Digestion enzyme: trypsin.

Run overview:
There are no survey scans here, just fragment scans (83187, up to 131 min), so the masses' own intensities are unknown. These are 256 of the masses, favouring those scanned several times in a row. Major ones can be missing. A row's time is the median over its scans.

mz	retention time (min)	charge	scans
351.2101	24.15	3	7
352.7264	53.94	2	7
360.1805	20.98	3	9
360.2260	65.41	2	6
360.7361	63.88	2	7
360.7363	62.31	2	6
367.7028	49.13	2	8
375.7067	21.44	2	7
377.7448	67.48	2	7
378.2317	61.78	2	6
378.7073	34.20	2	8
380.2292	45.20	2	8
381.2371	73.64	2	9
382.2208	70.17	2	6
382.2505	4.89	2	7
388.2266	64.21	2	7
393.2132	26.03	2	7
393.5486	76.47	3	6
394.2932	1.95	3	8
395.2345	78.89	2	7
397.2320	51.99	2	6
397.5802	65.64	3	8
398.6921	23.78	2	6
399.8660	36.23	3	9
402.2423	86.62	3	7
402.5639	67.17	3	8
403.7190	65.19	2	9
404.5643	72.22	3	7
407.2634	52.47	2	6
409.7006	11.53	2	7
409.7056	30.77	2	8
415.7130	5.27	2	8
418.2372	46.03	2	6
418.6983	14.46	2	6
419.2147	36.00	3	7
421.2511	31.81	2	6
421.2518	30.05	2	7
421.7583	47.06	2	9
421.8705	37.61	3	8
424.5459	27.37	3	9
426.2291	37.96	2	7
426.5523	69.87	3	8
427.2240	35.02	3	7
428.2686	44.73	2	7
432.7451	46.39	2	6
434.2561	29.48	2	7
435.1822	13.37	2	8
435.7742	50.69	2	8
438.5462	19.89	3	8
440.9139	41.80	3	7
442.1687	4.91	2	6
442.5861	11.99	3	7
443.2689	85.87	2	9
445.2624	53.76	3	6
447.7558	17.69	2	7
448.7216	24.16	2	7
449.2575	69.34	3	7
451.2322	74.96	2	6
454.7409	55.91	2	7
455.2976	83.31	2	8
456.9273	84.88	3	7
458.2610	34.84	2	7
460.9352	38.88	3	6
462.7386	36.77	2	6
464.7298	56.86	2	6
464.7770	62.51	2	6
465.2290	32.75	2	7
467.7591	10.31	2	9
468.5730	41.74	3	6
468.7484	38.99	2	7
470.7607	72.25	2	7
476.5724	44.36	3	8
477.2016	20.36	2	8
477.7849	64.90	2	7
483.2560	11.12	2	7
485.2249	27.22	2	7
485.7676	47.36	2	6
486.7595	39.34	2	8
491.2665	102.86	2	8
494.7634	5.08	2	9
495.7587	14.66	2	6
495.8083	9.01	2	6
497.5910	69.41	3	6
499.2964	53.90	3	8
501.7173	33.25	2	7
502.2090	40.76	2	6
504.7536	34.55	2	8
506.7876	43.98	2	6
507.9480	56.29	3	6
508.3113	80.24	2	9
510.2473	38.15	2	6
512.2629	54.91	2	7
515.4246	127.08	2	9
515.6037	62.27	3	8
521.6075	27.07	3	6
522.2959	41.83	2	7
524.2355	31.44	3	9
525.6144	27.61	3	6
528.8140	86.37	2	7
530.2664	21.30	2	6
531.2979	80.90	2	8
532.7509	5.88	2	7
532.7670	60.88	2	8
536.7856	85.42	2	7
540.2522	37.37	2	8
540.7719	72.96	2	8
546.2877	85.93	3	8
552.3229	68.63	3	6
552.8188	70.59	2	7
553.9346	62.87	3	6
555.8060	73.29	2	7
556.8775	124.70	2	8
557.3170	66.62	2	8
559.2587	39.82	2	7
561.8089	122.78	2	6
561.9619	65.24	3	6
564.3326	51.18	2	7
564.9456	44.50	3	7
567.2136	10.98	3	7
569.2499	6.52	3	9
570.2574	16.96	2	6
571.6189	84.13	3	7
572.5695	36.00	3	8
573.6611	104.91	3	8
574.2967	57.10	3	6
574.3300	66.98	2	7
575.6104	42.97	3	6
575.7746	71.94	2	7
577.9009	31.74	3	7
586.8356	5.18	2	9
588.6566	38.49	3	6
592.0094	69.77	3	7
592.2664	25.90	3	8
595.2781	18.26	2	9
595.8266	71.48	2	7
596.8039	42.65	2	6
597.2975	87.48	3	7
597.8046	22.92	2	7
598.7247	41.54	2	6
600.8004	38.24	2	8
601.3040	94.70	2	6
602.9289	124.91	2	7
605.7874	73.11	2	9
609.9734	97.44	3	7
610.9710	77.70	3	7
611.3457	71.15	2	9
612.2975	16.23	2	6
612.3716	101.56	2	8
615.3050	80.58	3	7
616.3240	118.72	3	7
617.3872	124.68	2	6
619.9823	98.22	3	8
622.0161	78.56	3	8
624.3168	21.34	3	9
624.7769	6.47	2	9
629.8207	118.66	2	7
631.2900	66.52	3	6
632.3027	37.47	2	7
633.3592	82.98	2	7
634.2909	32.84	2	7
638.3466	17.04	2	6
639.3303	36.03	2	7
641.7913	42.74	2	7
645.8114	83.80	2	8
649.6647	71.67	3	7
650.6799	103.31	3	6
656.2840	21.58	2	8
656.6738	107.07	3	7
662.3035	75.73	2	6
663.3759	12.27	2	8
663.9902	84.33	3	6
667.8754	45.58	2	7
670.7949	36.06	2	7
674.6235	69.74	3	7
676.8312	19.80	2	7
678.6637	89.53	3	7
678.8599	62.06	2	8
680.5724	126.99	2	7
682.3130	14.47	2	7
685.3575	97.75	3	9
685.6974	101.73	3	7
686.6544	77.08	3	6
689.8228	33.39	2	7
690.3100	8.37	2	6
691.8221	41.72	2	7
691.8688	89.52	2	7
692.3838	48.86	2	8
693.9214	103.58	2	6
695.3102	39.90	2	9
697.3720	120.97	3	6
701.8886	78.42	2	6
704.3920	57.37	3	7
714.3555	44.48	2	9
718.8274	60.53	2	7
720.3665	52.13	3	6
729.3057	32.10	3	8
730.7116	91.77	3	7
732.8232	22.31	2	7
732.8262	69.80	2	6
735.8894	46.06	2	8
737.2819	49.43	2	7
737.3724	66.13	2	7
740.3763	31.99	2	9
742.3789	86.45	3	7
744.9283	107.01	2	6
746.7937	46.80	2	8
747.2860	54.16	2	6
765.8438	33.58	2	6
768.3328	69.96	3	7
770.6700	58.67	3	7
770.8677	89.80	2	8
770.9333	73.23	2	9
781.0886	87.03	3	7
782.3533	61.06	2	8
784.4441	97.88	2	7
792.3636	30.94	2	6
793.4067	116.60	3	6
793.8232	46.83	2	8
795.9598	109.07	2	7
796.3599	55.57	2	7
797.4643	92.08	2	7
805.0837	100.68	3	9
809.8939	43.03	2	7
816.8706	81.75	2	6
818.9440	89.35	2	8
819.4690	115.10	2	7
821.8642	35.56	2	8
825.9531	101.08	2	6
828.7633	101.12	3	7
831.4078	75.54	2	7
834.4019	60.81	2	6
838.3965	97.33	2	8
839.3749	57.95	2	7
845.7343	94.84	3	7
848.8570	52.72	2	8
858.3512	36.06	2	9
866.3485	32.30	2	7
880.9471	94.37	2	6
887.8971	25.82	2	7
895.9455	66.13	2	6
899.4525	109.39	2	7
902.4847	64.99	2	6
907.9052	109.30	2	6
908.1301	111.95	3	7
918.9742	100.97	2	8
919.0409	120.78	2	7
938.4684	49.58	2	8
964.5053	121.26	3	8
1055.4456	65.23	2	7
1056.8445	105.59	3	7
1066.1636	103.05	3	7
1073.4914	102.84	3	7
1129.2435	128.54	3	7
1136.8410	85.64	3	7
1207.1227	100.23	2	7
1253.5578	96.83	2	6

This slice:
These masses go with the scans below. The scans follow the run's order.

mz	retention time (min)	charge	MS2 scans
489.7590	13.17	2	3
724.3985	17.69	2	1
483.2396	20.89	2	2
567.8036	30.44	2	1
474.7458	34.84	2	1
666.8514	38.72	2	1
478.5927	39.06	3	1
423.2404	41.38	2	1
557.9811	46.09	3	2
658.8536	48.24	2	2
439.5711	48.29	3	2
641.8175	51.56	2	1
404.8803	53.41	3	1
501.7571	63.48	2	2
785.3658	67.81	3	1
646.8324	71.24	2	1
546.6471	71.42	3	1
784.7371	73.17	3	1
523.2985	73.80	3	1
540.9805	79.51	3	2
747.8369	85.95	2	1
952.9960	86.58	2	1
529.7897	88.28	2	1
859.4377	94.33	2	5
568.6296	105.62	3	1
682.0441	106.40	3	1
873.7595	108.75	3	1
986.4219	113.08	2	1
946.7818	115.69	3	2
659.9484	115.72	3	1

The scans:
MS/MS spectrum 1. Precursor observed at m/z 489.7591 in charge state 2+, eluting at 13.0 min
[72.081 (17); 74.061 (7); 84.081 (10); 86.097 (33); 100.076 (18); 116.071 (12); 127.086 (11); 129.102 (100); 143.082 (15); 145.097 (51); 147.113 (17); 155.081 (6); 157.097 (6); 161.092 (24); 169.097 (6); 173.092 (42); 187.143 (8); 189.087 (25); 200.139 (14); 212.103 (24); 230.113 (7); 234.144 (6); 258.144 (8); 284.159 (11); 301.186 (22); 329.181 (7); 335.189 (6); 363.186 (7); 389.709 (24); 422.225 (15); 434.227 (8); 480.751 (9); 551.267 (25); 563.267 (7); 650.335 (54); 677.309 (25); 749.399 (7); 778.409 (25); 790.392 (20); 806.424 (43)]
Identified fragments: imm. V at 72.081; imm. T at 74.061; imm. K-NH3 at 84.081; y_1-H2O+ at 129.102; a_2+ at 145.097; y_1+ at 147.113; b_2-H2O+ at 155.081; int GV at 157.097; int ST-CO at 161.092; b_2+ at 173.092; int ST at 189.087; b_3-H2O+ at 212.103; b_3+ at 230.113; y_2+ at 234.144; int TGV at 258.144; a_4+ at 301.186; b_4+ at 329.181; y_3+ at 335.189; y_4+ at 422.225; parent-H2O++ at 480.751; y_5+ at 551.267; y_6+ at 650.335; y_7+ at 749.399; y_8+ at 806.424
ID: ATGVVESTSK
Assignment confidence: 99%

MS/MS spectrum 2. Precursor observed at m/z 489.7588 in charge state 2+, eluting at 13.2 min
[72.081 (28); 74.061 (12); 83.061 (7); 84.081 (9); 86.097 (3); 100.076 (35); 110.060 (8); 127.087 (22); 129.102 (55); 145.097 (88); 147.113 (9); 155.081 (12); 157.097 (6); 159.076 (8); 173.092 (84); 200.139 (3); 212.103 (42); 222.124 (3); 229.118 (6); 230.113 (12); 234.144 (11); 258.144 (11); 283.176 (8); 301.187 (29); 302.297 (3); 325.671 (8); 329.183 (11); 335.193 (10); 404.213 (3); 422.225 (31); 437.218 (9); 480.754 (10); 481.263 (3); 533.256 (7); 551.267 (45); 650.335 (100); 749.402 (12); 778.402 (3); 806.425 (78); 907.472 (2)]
Same precursor as scan 1 and at about the same time. Recurring here: that scan's y_1+, y_2+, y_3+, y_4+, y_5+, y_6+, y_7+ and y_8+.
Identified fragments: imm. V at 72.081; imm. T at 74.061; imm. K-NH3 at 84.081; y_1-H2O+ at 129.102; a_2+ at 145.097; y_1+ at 147.113; b_2-H2O+ at 155.081; int GV at 157.097; int TG at 159.076; b_2+ at 173.092; b_3-H2O+ at 212.103; int VE at 229.118; b_3+ at 230.113; y_2+ at 234.144; int TGV at 258.144; a_4+ at 301.187; y_6++ at 325.671; b_4+ at 329.183; y_3+ at 335.193; y_4-H2O+ at 404.213; y_4+ at 422.225; parent-H2O++ at 480.754; y_5-H2O+ at 533.256; y_5+ at 551.267; y_6+ at 650.335; y_7+ at 749.402; y_8+ at 806.425; y_9+ at 907.472
ID: ATGVVESTSK
Assignment confidence: 99%

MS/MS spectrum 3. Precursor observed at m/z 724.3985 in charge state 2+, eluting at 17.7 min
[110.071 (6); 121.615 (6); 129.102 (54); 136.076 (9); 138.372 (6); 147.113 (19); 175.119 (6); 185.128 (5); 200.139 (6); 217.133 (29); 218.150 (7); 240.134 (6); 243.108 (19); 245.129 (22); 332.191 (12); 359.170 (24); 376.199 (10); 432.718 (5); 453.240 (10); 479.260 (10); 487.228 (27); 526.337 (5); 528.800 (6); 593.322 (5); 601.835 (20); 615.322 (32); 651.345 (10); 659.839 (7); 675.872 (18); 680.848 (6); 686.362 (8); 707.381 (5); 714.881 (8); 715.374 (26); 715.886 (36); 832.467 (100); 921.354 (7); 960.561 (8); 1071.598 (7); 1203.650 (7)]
Identified fragments: y_1-H2O+ at 129.102; y_1+ at 147.113; y_2-H2O+ at 200.139; a_2+ at 217.133; y_2+ at 218.150; int NQ at 243.108; b_2+ at 245.129; y_3+ at 332.191; b_3+ at 359.170; y_4+ at 479.260; b_4+ at 487.228; y_10-NH3++ at 593.322; y_10++ at 601.835; b_5+ at 615.322; int PQKFNA at 686.362; parent-NH3++ at 715.374; y_7+ at 832.467; y_8+ at 960.561; y_9-NH3+ at 1071.598
ID: PFNQKPQKFNAK as its M+1 isotope
Assignment confidence: 99%

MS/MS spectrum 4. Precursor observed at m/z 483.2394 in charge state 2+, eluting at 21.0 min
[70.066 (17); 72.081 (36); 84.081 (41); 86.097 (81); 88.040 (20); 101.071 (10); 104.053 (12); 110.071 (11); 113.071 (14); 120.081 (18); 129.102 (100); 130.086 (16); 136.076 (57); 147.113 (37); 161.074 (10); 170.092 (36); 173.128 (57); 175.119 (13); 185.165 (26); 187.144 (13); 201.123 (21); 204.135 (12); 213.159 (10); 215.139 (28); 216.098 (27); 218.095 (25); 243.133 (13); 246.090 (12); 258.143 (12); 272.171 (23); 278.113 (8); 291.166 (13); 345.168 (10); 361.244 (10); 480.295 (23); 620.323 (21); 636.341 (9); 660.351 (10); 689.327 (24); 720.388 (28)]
Identified fragments: imm. K-NH3 at 84.081; imm. L/I at 86.097; imm. Q at 101.071; imm. M at 104.053; y_1-H2O+ at 129.102; y_1-NH3+ at 130.086; y_1+ at 147.113; y_2+ at 204.135; a_2+ at 218.095; b_2+ at 246.090; int ISG at 258.143; y_3+ at 291.166; y_7+ at 720.388
ID: NMSQTISGK
Assignment confidence: 98%

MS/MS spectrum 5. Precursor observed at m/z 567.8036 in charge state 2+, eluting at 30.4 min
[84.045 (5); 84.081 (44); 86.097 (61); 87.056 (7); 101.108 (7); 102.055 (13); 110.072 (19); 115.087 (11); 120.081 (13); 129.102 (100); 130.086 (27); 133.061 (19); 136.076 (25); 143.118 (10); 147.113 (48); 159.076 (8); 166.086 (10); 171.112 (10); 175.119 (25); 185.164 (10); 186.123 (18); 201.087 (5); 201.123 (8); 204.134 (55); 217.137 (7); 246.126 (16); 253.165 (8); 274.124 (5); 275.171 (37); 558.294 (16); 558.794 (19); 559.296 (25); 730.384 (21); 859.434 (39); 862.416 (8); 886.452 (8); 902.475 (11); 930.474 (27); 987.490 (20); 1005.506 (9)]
Identified fragments: imm. E-H2O at 84.045; imm. K-NH3 at 84.081; imm. L/I at 86.097; imm. K at 101.108; imm. E at 102.055; y_1-H2O+ at 129.102; y_1-NH3+ at 130.086; y_1+ at 147.113; y_2-H2O+ at 186.123; int EA at 201.087; int LS at 201.123; y_2+ at 204.134; b_2-NH3+ at 253.165; y_3+ at 275.171; parent-H2O++ at 558.294; parent-NH3++ at 558.794; parent-NH3++ 13C at 559.296; b_7+ at 859.434; a_8+ at 902.475; b_8+ at 930.474; b_9+ at 987.490
ID: IRELSMEAGK as its M+1 isotope
Assignment confidence: 85%
Competing matches: something unlisted (prob. 15%)

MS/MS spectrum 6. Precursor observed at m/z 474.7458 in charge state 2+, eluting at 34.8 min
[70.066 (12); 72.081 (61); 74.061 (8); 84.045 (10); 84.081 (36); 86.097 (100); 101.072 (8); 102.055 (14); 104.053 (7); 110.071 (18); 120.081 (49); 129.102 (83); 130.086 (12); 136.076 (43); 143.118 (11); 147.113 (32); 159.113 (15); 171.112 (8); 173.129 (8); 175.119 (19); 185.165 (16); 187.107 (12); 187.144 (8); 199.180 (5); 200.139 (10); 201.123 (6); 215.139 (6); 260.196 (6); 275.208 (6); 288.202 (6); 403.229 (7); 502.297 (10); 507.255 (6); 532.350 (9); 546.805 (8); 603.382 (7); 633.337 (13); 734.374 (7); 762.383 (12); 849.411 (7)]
Identified fragments: imm. V at 72.081; imm. E-H2O at 84.045; imm. E at 102.055; imm. M at 104.053; a_2+ at 159.113; y_1+ at 175.119; b_2+ at 187.107; y_3+ at 403.229; y_4+ at 502.297; y_5+ at 633.337; y_6+ at 762.383; y_7+ at 849.411
ID: VSEMVVER
Assignment confidence: 99%

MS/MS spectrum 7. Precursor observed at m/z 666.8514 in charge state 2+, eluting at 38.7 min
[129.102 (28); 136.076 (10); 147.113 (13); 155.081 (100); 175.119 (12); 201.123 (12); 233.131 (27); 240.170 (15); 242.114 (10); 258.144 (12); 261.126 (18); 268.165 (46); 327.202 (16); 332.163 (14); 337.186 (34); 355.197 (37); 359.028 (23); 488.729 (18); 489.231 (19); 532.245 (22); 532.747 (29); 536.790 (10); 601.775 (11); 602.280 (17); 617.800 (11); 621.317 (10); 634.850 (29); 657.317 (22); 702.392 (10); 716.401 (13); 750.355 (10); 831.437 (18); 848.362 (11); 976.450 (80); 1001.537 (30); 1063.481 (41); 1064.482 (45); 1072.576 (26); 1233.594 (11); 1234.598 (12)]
Identified fragments: y_1+ at 175.119; a_2+ at 233.131; b_2+ at 261.126; b_3-CH4SO+ at 268.165; b_3+ at 332.163; y_10++ at 536.790; parent-CH4SO++ at 634.850; y_6+ at 702.392; y_7+ at 831.437; y_9+ at 1001.537; y_10+ at 1072.576
ID: M[Oxidation]LAGLEEVNKGR
Assignment confidence: 90%

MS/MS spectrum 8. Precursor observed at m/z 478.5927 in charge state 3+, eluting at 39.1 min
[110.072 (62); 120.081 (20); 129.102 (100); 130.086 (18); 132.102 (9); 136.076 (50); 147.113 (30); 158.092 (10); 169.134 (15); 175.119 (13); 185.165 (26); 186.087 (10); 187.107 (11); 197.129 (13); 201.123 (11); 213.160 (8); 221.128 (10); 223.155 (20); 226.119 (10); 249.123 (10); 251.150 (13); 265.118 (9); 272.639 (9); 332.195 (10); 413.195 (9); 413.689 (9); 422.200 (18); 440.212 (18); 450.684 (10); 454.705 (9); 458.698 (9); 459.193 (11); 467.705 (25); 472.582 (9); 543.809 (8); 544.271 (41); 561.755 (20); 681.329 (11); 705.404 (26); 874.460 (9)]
Identified fragments: imm. H at 110.072; imm. F at 120.081; y_1-H2O+ at 129.102; y_1-NH3+ at 130.086; imm. Y at 136.076; y_1+ at 147.113; y_5++ at 272.639; y_3+ at 332.195; parent-NH3+++ at 472.582; y_5+ at 544.271; y_6+ at 681.329
ID: KYTFLVHPDANK as its M+1 isotope
Assignment confidence: 80%
Competing matches: something unlisted (prob. 20%)

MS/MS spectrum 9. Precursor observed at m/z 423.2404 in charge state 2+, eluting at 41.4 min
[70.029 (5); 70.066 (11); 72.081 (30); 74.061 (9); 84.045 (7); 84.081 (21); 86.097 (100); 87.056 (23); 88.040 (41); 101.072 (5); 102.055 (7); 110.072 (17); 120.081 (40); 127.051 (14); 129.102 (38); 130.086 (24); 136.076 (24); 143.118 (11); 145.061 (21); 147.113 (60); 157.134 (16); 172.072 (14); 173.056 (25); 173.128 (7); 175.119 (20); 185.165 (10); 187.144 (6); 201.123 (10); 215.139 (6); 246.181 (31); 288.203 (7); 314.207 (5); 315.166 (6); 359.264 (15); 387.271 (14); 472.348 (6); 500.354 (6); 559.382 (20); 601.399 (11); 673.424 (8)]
Identified fragments: imm. V at 72.081; imm. K-NH3 at 84.081; imm. L/I at 86.097; imm. N at 87.056; a_1+ at 88.040; y_1-H2O+ at 129.102; y_1-NH3+ at 130.086; a_2+ at 145.061; y_1+ at 147.113; int GN at 172.072; b_2+ at 173.056; y_4+ at 472.348; y_5+ at 559.382; y_6+ at 673.424
ID: DGNSVILK
Assignment confidence: 98%

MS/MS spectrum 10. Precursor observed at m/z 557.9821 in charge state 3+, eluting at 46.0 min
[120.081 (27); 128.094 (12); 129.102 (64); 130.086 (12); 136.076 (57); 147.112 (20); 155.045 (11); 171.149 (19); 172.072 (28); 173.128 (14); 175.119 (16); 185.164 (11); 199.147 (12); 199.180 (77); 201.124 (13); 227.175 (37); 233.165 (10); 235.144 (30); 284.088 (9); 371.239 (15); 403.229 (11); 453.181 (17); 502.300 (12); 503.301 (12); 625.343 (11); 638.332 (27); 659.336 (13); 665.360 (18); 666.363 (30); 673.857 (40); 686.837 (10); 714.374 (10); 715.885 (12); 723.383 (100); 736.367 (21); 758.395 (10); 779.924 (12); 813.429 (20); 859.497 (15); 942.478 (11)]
Identified fragments: y_1-H2O+ at 129.102; y_1-NH3+ at 130.086; y_1+ at 147.112; a_2+ at 199.180; b_2+ at 227.175; y_11++ at 638.332; b_7+ at 714.374; y_13++ at 723.383; y_14++ at 779.924; b_8+ at 813.429; y_7+ at 859.497
ID: IIVASDDVAKDELRK
Assignment confidence: 99%

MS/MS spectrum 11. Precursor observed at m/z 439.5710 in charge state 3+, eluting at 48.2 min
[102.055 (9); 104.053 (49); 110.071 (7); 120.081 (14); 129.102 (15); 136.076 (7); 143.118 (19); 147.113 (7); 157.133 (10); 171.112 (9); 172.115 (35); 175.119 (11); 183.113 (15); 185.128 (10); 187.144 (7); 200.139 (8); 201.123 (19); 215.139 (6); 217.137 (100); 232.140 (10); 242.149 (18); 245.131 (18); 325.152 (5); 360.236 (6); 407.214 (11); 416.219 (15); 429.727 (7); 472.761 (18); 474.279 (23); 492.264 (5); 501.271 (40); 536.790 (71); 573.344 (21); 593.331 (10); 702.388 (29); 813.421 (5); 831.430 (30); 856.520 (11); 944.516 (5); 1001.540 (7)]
Against scan 7, this peptide measures about 16.00 Da lighter. Shared peaks include scan 7's y_1+, y_6+, y_7+, y_9+ and y_10++. Moved by the same mass: that scan's b_2+ to 245.131.
Identified fragments: imm. E at 102.055; imm. M at 104.053; int GL-CO at 143.118; int LA-CO at 157.133; int GL at 171.112; y_1+ at 175.119; int LA at 185.128; a_2+ at 217.137; y_2+ at 232.140; int LAG at 242.149; b_2+ at 245.131; y_3+ at 360.236; y_7-H2O++ at 407.214; y_7++ at 416.219; y_8++ at 472.761; y_4+ at 474.279; y_9-H2O++ at 492.264; y_9++ at 501.271; y_10++ at 536.790; y_5+ at 573.344; y_11++ at 593.331; y_6+ at 702.388; y_7-H2O+ at 813.421; y_7+ at 831.430; y_8+ at 944.516; y_9+ at 1001.540
ID: MLAGLEEVNKGR
Assignment confidence: 99%

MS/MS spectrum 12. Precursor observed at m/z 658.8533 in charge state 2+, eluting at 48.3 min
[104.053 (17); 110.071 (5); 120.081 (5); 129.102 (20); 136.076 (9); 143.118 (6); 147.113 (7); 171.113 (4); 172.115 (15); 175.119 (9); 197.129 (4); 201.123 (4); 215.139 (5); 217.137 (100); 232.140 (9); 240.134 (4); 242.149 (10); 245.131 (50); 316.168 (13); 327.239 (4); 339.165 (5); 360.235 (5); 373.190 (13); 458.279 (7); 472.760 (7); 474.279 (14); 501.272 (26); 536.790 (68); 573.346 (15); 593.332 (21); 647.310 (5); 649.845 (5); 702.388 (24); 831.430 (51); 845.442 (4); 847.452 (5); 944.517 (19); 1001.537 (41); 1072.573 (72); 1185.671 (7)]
The same neutral mass as scan 11, in a different charge state and at about the same time. Shared peaks include that scan's y_6+, y_7+, y_8+, y_8++, y_9+, y_9++, y_10++ and y_11++.
Identified fragments: imm. M at 104.053; int GL-CO at 143.118; int GL at 171.113; y_1+ at 175.119; a_2+ at 217.137; y_2+ at 232.140; int LAG at 242.149; b_2+ at 245.131; b_3+ at 316.168; y_3+ at 360.235; b_4+ at 373.190; y_8++ at 472.760; y_4+ at 474.279; y_9++ at 501.272; y_10++ at 536.790; y_5+ at 573.346; y_11++ at 593.332; parent-H2O++ at 649.845; y_6+ at 702.388; y_7+ at 831.430; y_8+ at 944.517; y_9+ at 1001.537; y_10+ at 1072.573
ID: MLAGLEEVNKGR
Assignment confidence: 99%

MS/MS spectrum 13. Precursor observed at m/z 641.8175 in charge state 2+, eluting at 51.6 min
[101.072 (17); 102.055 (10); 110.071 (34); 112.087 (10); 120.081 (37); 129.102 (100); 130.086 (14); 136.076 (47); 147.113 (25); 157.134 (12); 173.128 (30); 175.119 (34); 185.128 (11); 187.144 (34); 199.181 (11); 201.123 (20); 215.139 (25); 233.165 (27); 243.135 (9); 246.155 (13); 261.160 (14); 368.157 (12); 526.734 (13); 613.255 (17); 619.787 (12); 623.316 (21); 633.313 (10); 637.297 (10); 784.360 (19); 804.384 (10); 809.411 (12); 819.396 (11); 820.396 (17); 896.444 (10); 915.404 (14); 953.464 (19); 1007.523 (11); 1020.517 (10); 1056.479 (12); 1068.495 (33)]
Identified fragments: imm. E at 102.055; imm. R-NH3 at 112.087; imm. F at 120.081; y_1+ at 175.119; a_2+ at 187.144; b_2+ at 215.139; y_5+ at 623.316; parent-NH3++ at 633.313; y_7+ at 809.411; y_8+ at 896.444; y_9+ at 953.464; y_10+ at 1068.495
ID: LTDGSSVTFAER
Assignment confidence: 99%
Probable co-eluting peptide: TEHMFFDEAR/2 at m/z 641.78, with y_2+ at 246.155; b_3+ at 368.157; y_5+ at 637.297; y_6+ at 784.360; y_7+ at 915.404

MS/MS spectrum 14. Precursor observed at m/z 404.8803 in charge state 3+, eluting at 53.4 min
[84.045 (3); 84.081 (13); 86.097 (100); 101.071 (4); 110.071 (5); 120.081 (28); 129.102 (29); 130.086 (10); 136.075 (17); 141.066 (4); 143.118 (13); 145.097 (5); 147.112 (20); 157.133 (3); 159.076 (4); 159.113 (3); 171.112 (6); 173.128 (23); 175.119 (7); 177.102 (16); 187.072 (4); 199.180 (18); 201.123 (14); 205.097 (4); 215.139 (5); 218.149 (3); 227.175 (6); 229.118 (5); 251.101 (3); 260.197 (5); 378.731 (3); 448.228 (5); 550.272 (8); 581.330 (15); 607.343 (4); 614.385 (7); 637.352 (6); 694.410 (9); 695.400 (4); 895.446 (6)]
Identified fragments: imm. K-NH3 at 84.081; imm. L/I at 86.097; imm. F at 120.081; y_1-H2O+ at 129.102; y_1-NH3+ at 130.086; imm. Y at 136.075; a_2+ at 143.118; y_1+ at 147.112; b_2+ at 171.112; int GF-CO at 177.102; int GF at 205.097; y_2+ at 260.197; y_7++ at 448.228; y_9++ at 550.272; y_7+ at 895.446
ID: IGFDNDKYLK
Assignment confidence: 99%

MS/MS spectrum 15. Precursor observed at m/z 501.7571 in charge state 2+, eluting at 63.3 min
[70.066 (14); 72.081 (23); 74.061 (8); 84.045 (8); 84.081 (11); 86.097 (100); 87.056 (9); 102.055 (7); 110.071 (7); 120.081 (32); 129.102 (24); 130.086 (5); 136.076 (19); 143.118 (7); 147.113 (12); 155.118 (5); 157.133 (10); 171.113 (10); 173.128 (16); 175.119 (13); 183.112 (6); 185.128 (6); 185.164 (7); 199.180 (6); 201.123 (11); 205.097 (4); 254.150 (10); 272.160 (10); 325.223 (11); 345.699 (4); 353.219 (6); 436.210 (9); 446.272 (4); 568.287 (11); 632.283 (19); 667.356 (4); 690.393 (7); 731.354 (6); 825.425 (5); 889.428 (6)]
Identified fragments: imm. V at 72.081; imm. T at 74.061; imm. L/I at 86.097; imm. F at 120.081; imm. Y at 136.076; a_2+ at 143.118; b_2+ at 171.113; int TV-CO at 173.128; y_1+ at 175.119; int TV-H2O at 183.112; int TV at 201.123; b_3-H2O+ at 254.150; b_3+ at 272.160; b_4-H2O+ at 353.219; y_7-H2O++ at 436.210; y_4-CH4SO+ at 568.287; y_4+ at 632.283; y_5-CH4SO+ at 667.356; y_5+ at 731.354; y_7-CH4SO+ at 825.425; y_7+ at 889.428
ID: LGTVFM[Oxidation]YR
Assignment confidence: 99%

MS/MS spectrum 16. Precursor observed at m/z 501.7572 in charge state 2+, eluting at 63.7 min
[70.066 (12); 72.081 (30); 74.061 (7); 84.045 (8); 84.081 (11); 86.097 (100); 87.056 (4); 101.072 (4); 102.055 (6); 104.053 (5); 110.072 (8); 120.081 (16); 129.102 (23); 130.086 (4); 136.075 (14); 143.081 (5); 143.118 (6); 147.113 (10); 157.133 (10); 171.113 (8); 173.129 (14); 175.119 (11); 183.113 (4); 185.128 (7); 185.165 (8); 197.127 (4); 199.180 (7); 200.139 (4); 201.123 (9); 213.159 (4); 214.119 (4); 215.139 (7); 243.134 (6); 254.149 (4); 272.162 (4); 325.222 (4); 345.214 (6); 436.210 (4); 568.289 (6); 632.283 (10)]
The same precursor as scan 15 and at about the same time. Shared peaks include scan 15's b_2+, b_3+, y_1+ and y_4+.
Identified fragments: imm. V at 72.081; imm. T at 74.061; imm. L/I at 86.097; imm. M at 104.053; imm. F at 120.081; imm. Y at 136.075; a_2+ at 143.118; b_2+ at 171.113; int TV-CO at 173.129; y_1+ at 175.119; int TV-H2O at 183.113; int TV at 201.123; b_3-H2O+ at 254.149; b_3+ at 272.162; y_7-H2O++ at 436.210; y_4-CH4SO+ at 568.289; y_4+ at 632.283
ID: LGTVFM[Oxidation]YR
Assignment confidence: 98%

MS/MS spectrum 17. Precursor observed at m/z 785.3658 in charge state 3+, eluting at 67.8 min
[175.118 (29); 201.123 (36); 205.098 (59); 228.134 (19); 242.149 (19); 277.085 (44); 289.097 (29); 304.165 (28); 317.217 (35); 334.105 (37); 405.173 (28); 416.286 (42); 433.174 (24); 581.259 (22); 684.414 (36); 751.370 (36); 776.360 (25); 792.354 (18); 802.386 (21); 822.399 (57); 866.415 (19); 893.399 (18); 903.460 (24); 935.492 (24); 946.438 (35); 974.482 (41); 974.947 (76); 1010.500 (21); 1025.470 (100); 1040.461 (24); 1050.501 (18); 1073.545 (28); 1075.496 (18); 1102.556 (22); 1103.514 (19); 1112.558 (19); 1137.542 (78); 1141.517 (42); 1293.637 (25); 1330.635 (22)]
Identified fragments: b_2+ at 205.098; b_3+ at 304.165; y_3+ at 317.217; y_4+ at 416.286; y_14++ at 802.386; y_15++ at 866.415; y_16++ at 946.438; y_9+ at 974.482; y_17++ at 974.947; y_18++ at 1025.470; y_10+ at 1102.556; y_20++ at 1103.514
ID: FGVTGC[Carbamidomethyl]QNNC[Carbamidomethyl]LKAEENDVGIK as its M+1 isotope
Assignment confidence: 99%

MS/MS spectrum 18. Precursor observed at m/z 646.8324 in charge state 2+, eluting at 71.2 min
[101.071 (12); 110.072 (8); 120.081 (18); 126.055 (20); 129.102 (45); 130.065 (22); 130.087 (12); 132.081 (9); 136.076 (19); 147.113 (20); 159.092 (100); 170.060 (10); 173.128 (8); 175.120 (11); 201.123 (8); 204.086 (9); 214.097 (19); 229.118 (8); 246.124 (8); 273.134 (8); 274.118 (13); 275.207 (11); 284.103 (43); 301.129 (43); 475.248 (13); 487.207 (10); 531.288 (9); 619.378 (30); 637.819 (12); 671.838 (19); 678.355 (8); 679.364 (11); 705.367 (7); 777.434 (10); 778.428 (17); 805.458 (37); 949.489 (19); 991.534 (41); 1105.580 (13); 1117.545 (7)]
Identified fragments: nothing assigned
ID: no confident match
Some peaks fit a peptide that may have been co-isolated: WNWWGSTVKK/2 at m/z 646.33, with y_1+ at 147.113; y_2+ at 275.207; b_2+ at 301.129; b_3+ at 487.207; y_6+ at 619.378; y_7+ at 805.458; y_8+ at 991.534; y_9+ at 1105.580

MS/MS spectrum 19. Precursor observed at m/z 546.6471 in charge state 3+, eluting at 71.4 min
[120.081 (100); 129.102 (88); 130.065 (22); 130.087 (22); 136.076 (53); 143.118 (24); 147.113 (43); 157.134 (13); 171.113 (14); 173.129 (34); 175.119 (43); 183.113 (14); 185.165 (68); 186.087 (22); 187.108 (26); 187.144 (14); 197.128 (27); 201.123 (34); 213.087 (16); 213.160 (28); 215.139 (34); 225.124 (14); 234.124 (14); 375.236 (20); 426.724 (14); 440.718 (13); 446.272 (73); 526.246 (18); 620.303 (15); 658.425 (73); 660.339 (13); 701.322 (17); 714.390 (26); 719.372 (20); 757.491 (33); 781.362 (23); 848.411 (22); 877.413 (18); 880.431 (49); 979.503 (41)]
Identified fragments: y_1+ at 175.119; y_3+ at 375.236; b_9++ at 440.718; y_4+ at 446.272; b_5+ at 526.246; y_6+ at 658.425; y_7+ at 757.491; b_8+ at 781.362; b_9+ at 880.431; b_10+ at 979.503
ID: M[Oxidation]AGLHPSAVVIVATVR as its M+1 isotope
Assignment confidence: 80%
Competing matches: MAGLH[Oxidation]PSAVVIVATVR as its M+1 isotope (prob. 5%)
These differ only in where the modification sits.

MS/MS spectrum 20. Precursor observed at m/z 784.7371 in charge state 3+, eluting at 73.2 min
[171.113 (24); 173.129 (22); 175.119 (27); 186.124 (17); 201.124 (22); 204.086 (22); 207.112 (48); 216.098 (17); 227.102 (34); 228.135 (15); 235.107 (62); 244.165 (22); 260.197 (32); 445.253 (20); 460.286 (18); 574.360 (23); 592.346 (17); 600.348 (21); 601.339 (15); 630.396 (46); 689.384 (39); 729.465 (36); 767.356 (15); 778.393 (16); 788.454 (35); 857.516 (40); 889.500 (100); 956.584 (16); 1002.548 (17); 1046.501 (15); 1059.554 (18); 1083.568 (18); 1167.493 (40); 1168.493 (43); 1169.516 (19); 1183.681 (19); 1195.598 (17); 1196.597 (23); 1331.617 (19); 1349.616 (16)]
Identified fragments: a_2+ at 207.112; b_2+ at 235.107; y_2+ at 260.197; y_8++ at 445.253; y_5+ at 574.360; y_6+ at 689.384; parent-H2O+++ at 778.393; y_7+ at 788.454; y_8+ at 889.500; b_20++ at 1046.501; b_13-H2O+ at 1331.617; b_13+ at 1349.616
ID: YALADKVEAGEDSITVDGKEIK as its M+1 isotope
Assignment confidence: 90%

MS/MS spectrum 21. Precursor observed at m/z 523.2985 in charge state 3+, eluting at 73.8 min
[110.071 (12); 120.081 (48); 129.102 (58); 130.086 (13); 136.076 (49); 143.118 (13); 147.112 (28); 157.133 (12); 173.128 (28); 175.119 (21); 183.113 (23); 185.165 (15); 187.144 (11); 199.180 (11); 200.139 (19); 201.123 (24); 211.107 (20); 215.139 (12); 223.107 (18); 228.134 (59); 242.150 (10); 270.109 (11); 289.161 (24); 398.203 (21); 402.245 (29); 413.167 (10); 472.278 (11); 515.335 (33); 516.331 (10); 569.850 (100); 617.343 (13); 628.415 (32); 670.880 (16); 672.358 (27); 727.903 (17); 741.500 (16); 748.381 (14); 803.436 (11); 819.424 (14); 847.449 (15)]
Identified fragments: y_1+ at 175.119; a_2+ at 200.139; b_2-NH3+ at 211.107; b_2+ at 228.134; int DPG at 270.109; y_3+ at 289.161; int PGDK at 398.203; y_4+ at 402.245; b_4-NH3+ at 413.167; y_5+ at 515.335; y_11++ at 569.850; y_6+ at 628.415; y_13++ at 670.880; y_14++ at 727.903; y_7+ at 741.500
ID: LNSDPGDKIILLGGR
Assignment confidence: 99%

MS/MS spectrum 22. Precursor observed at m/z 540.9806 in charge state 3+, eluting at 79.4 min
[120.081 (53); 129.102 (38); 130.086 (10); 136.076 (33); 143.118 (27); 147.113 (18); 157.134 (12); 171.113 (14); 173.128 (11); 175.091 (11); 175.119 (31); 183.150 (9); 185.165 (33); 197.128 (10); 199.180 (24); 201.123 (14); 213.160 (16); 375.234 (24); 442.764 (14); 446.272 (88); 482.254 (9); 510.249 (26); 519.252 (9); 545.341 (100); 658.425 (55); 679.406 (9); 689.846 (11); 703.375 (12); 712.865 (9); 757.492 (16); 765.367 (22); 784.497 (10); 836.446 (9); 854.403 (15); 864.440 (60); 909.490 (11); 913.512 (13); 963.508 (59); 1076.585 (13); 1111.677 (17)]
Identified fragments: int GL-CO at 143.118; int GL at 171.113; int TV-CO at 173.128; a_2+ at 175.091; y_1+ at 175.119; int VI-CO at 185.165; int TV at 201.123; int VI at 213.160; y_3+ at 375.234; y_4+ at 446.272; b_10++ at 482.254; b_5+ at 510.249; y_5+ at 545.341; y_6+ at 658.425; y_7+ at 757.492; b_8+ at 765.367; a_9+ at 836.446; b_9+ at 864.440; b_10+ at 963.508; b_11+ at 1076.585; y_11+ at 1111.677
ID: MAGLHPSAVVIVATVR
Assignment confidence: 99%

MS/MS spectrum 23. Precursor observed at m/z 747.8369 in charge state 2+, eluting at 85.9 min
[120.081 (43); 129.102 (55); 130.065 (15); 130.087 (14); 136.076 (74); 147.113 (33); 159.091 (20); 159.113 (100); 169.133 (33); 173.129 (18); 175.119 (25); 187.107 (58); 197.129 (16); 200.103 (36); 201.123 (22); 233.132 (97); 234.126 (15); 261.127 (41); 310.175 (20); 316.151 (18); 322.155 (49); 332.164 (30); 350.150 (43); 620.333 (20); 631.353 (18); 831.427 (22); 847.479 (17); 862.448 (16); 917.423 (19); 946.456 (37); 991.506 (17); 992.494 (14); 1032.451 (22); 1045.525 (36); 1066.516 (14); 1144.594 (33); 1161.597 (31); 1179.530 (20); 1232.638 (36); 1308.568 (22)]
Identified fragments: imm. F at 120.081; y_1-H2O+ at 129.102; y_1-NH3+ at 130.087; imm. Y at 136.076; y_1+ at 147.113; a_2+ at 159.113; b_2+ at 187.107; y_2+ at 310.175; b_3+ at 316.151; y_7+ at 917.423; y_8+ at 1032.451; y_9+ at 1179.530; y_10+ at 1308.568
ID: SVEFDSYEIDYK
Assignment confidence: 99%

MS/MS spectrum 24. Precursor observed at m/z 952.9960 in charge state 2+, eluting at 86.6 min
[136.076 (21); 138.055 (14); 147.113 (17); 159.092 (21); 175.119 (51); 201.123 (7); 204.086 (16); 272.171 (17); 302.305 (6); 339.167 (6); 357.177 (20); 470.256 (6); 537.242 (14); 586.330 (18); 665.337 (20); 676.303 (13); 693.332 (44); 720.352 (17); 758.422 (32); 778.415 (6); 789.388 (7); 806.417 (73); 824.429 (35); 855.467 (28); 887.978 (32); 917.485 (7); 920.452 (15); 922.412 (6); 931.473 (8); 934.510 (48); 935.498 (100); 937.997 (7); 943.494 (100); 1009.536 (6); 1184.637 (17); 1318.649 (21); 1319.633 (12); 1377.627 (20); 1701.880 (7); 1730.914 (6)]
Identified fragments: nothing assigned
ID: none found

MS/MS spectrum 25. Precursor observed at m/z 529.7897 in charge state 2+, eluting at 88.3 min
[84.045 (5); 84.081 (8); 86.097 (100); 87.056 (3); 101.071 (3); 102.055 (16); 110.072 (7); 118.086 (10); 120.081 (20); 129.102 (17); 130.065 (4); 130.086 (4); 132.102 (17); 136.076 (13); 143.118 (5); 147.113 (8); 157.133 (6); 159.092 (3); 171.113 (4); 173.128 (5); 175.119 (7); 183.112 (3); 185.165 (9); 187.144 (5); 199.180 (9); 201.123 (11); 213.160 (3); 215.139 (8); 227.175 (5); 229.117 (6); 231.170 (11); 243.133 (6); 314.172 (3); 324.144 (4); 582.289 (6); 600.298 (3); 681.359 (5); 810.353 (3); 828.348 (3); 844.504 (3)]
Identified fragments: imm. E-H2O at 84.045; imm. L/I at 86.097; imm. E at 102.055; y_1+ at 132.102; int TV-CO at 173.128; int TV-H2O at 183.112; int TV at 201.123; y_2-H2O+ at 213.160; a_2+ at 215.139; int VE at 229.117; y_2+ at 231.170; b_2+ at 243.133; b_3+ at 314.172; b_7-H2O+ at 582.289; b_7+ at 600.298; b_8-H2O+ at 681.359
ID: IEAAGGTVEVI
Assignment confidence: 85%
Competing matches: something unlisted (prob. 15%)

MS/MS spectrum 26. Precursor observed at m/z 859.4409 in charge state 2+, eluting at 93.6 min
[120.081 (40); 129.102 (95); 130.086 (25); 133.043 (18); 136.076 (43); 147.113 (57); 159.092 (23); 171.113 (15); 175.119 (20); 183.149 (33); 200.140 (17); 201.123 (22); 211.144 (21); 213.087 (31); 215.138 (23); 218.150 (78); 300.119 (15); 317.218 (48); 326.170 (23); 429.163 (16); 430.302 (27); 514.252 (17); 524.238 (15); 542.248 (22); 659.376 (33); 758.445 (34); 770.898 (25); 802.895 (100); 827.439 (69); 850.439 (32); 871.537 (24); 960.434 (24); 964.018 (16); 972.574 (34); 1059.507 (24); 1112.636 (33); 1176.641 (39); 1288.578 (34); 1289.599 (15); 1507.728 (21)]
Identified fragments: y_1-H2O+ at 129.102; y_1-NH3+ at 130.086; y_1+ at 147.113; int VA at 171.113; a_2+ at 183.149; y_2-H2O+ at 200.140; y_2-NH3+ at 201.123; b_2+ at 211.144; int PD at 213.087; int TL at 215.138; y_2+ at 218.150; int PDS at 300.119; y_3+ at 317.218; b_3+ at 326.170; int PDSE at 429.163; y_4+ at 430.302; a_5+ at 514.252; b_5-H2O+ at 524.238; b_5+ at 542.248; y_6+ at 659.376; y_7+ at 758.445; y_15-CH4SO++ at 770.898; y_15++ at 802.895; parent-CH4SO++ at 827.439; parent-H2O++ at 850.439; y_8+ at 871.537; b_9+ at 960.434; y_9+ at 972.574; b_10+ at 1059.507; y_11-CH4SO+ at 1112.636; y_11+ at 1176.641; b_12+ at 1288.578; y_14+ at 1507.728
ID: LPDSEGM[Oxidation]TLVNDIVAK
Assignment confidence: 99%

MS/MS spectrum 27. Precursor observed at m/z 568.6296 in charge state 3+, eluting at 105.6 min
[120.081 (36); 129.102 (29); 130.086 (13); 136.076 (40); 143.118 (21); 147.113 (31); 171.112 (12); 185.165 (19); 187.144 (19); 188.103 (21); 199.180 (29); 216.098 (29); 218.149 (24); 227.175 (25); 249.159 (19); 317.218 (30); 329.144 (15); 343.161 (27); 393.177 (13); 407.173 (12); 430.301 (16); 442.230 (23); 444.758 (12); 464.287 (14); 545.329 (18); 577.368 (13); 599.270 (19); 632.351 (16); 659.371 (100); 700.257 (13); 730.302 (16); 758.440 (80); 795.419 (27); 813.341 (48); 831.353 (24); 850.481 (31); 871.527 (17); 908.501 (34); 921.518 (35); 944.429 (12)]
Identified fragments: y_1-H2O+ at 129.102; y_1-NH3+ at 130.086; int VA-CO at 143.118; y_1+ at 147.113; int VA at 171.112; y_2+ at 218.149; y_3+ at 317.218; int VND at 329.144; int NDI at 343.161; y_4+ at 430.301; int LVND at 442.230; y_5+ at 545.329; b_6+ at 599.270; y_6+ at 659.371; b_7+ at 730.302; y_7+ at 758.440; b_8-H2O+ at 813.341; b_8+ at 831.353; y_8+ at 871.527; b_9+ at 944.429
ID: LPDSEGMTLVNDIVAK as its M+2 isotope
Assignment confidence: 99%

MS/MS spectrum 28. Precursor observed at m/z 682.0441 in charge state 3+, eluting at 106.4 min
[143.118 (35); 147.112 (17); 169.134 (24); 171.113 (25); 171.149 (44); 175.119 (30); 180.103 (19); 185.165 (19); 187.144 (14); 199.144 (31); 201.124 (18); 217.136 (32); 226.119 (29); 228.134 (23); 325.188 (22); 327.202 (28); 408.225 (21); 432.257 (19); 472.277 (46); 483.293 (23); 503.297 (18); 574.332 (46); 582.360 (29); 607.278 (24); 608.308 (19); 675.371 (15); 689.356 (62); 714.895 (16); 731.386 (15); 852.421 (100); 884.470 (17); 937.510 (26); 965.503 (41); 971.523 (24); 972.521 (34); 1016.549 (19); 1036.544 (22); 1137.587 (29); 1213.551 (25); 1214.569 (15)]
Identified fragments: int VA-CO at 143.118; int VA at 171.113; a_2+ at 171.149; y_1+ at 175.119; b_2+ at 199.144; int VT at 201.124; int PQ at 226.119; int QV at 228.134; int VPQ at 325.188; b_4+ at 327.202; y_4+ at 432.257; b_6+ at 483.293; y_5+ at 503.297; y_6+ at 574.332; b_7+ at 582.360; y_7+ at 689.356; y_14++ at 731.386; y_8+ at 852.421; y_9+ at 965.503; y_20++ at 972.521; y_10+ at 1036.544; y_11+ at 1137.587
ID: VVAGVGVPQVTAIYDAASVAR as its M+1 isotope
Assignment confidence: 98%

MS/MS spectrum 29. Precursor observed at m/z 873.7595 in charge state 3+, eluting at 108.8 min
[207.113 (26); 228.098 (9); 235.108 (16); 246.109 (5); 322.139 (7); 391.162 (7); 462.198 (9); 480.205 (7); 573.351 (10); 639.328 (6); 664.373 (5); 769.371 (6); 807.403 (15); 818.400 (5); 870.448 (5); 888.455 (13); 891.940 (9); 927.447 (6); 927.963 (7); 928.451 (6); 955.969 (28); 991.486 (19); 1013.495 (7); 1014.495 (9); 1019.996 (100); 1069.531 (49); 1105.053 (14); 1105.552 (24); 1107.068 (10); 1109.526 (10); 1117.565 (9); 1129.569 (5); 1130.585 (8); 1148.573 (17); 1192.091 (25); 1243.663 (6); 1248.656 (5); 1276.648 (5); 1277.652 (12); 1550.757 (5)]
Identified fragments: a_2+ at 207.113; int SSA-H2O at 228.098; b_2+ at 235.108; int SSA at 246.109; b_3+ at 322.139; b_4-H2O+ at 391.162; b_5-H2O+ at 462.198; b_5+ at 480.205; y_4+ at 573.351; y_14++ at 818.400; y_7-H2O+ at 870.448; y_7+ at 888.455; y_15++ at 891.940; y_16++ at 927.447; y_17++ at 955.969; y_18++ at 991.486; y_19++ at 1019.996; y_20++ at 1069.531; y_21++ at 1105.053; y_21++ 13C at 1105.552; y_22++ at 1148.573; y_23++ at 1192.091
ID: AYSSAVGAGAFVSEIFGDEADELRR as its M+2 isotope
Assignment confidence: 99%

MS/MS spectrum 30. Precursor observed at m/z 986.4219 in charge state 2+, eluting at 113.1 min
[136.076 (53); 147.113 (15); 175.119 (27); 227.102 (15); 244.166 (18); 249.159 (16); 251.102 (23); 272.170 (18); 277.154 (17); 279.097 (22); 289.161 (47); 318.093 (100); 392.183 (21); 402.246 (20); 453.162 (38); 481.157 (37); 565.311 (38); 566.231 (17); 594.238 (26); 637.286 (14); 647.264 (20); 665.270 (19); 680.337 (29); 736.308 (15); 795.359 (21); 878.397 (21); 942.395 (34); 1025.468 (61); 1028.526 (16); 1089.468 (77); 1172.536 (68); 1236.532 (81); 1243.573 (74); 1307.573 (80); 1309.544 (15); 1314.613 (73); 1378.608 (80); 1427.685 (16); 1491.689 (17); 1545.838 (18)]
Identified fragments: imm. Y at 136.076; y_1+ at 175.119; int YL-CO at 249.159; int DY-CO at 251.102; int YL at 277.154; int DY at 279.097; y_3+ at 289.161; b_3+ at 318.093; int DYL at 392.183; y_4+ at 402.246; a_4+ at 453.162; b_4+ at 481.157; y_5+ at 565.311; b_5+ at 594.238; a_6+ at 637.286; b_6-H2O+ at 647.264; b_6+ at 665.270; y_6+ at 680.337; b_7+ at 736.308; y_7+ at 795.359; y_8-CH4SO+ at 878.397; y_8+ at 942.395; y_9-CH4SO+ at 1025.468; y_9+ at 1089.468; y_10-CH4SO+ at 1172.536; y_10+ at 1236.532; y_11-CH4SO+ at 1243.573; y_11+ at 1307.573; y_12-CH4SO+ at 1314.613; y_12+ at 1378.608; y_13-CH4SO+ at 1427.685; y_13+ at 1491.689
ID: SDDYLAAFFM[Oxidation]DDYIGGR
Assignment confidence: 99%

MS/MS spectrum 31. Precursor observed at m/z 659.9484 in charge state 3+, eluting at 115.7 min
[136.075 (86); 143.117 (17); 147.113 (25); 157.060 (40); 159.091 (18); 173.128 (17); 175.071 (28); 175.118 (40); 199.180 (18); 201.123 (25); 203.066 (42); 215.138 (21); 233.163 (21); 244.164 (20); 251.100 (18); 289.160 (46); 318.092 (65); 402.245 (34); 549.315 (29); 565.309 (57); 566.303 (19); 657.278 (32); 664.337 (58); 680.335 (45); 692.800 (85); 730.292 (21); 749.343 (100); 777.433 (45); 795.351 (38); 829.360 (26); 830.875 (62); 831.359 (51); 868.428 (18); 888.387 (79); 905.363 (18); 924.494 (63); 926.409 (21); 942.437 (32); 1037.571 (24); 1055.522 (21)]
Identified fragments: nothing assigned
ID: unidentified

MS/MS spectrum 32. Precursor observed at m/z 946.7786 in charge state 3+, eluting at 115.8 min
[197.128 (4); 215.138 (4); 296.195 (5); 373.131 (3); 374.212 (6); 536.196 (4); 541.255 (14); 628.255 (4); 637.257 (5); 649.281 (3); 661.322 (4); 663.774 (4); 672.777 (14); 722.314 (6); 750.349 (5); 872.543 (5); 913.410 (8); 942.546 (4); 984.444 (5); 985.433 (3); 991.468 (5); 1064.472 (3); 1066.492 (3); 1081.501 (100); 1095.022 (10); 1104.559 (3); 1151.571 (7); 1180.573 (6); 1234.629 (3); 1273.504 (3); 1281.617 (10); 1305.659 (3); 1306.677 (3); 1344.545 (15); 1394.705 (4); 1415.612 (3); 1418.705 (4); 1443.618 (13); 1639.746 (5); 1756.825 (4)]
Identified fragments: nothing assigned
ID: unassigned

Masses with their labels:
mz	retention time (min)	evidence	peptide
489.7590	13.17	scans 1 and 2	ATGVVESTSK
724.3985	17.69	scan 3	PFNQKPQKFNAK as its M+1 isotope
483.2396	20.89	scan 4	NMSQTISGK
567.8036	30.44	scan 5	IRELSMEAGK as its M+1 isotope
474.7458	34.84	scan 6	VSEMVVER
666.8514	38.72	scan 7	M[Oxidation]LAGLEEVNKGR
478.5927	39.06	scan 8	KYTFLVHPDANK as its M+1 isotope (uncertain)
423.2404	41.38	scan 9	DGNSVILK
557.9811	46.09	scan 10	IIVASDDVAKDELRK
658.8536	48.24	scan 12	MLAGLEEVNKGR
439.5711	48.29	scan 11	MLAGLEEVNKGR
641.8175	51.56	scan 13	LTDGSSVTFAER
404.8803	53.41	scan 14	IGFDNDKYLK
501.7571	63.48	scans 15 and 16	LGTVFM[Oxidation]YR
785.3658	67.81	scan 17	FGVTGC[Carbamidomethyl]QNNC[Carbamidomethyl]LKAEENDVGIK as its M+1 isotope
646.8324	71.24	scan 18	unknown
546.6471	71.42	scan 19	M[Oxidation]AGLHPSAVVIVATVR as its M+1 isotope (site uncertain)
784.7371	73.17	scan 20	YALADKVEAGEDSITVDGKEIK as its M+1 isotope
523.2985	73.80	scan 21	LNSDPGDKIILLGGR
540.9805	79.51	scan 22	MAGLHPSAVVIVATVR
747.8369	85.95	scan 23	SVEFDSYEIDYK
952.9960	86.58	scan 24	unknown
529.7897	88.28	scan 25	IEAAGGTVEVI
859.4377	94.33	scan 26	LPDSEGM[Oxidation]TLVNDIVAK
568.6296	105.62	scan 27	LPDSEGMTLVNDIVAK as its M+2 isotope
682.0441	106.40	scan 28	VVAGVGVPQVTAIYDAASVAR as its M+1 isotope
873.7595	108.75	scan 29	AYSSAVGAGAFVSEIFGDEADELRR as its M+2 isotope
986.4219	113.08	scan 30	SDDYLAAFFM[Oxidation]DDYIGGR
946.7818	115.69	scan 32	unknown
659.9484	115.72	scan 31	unknown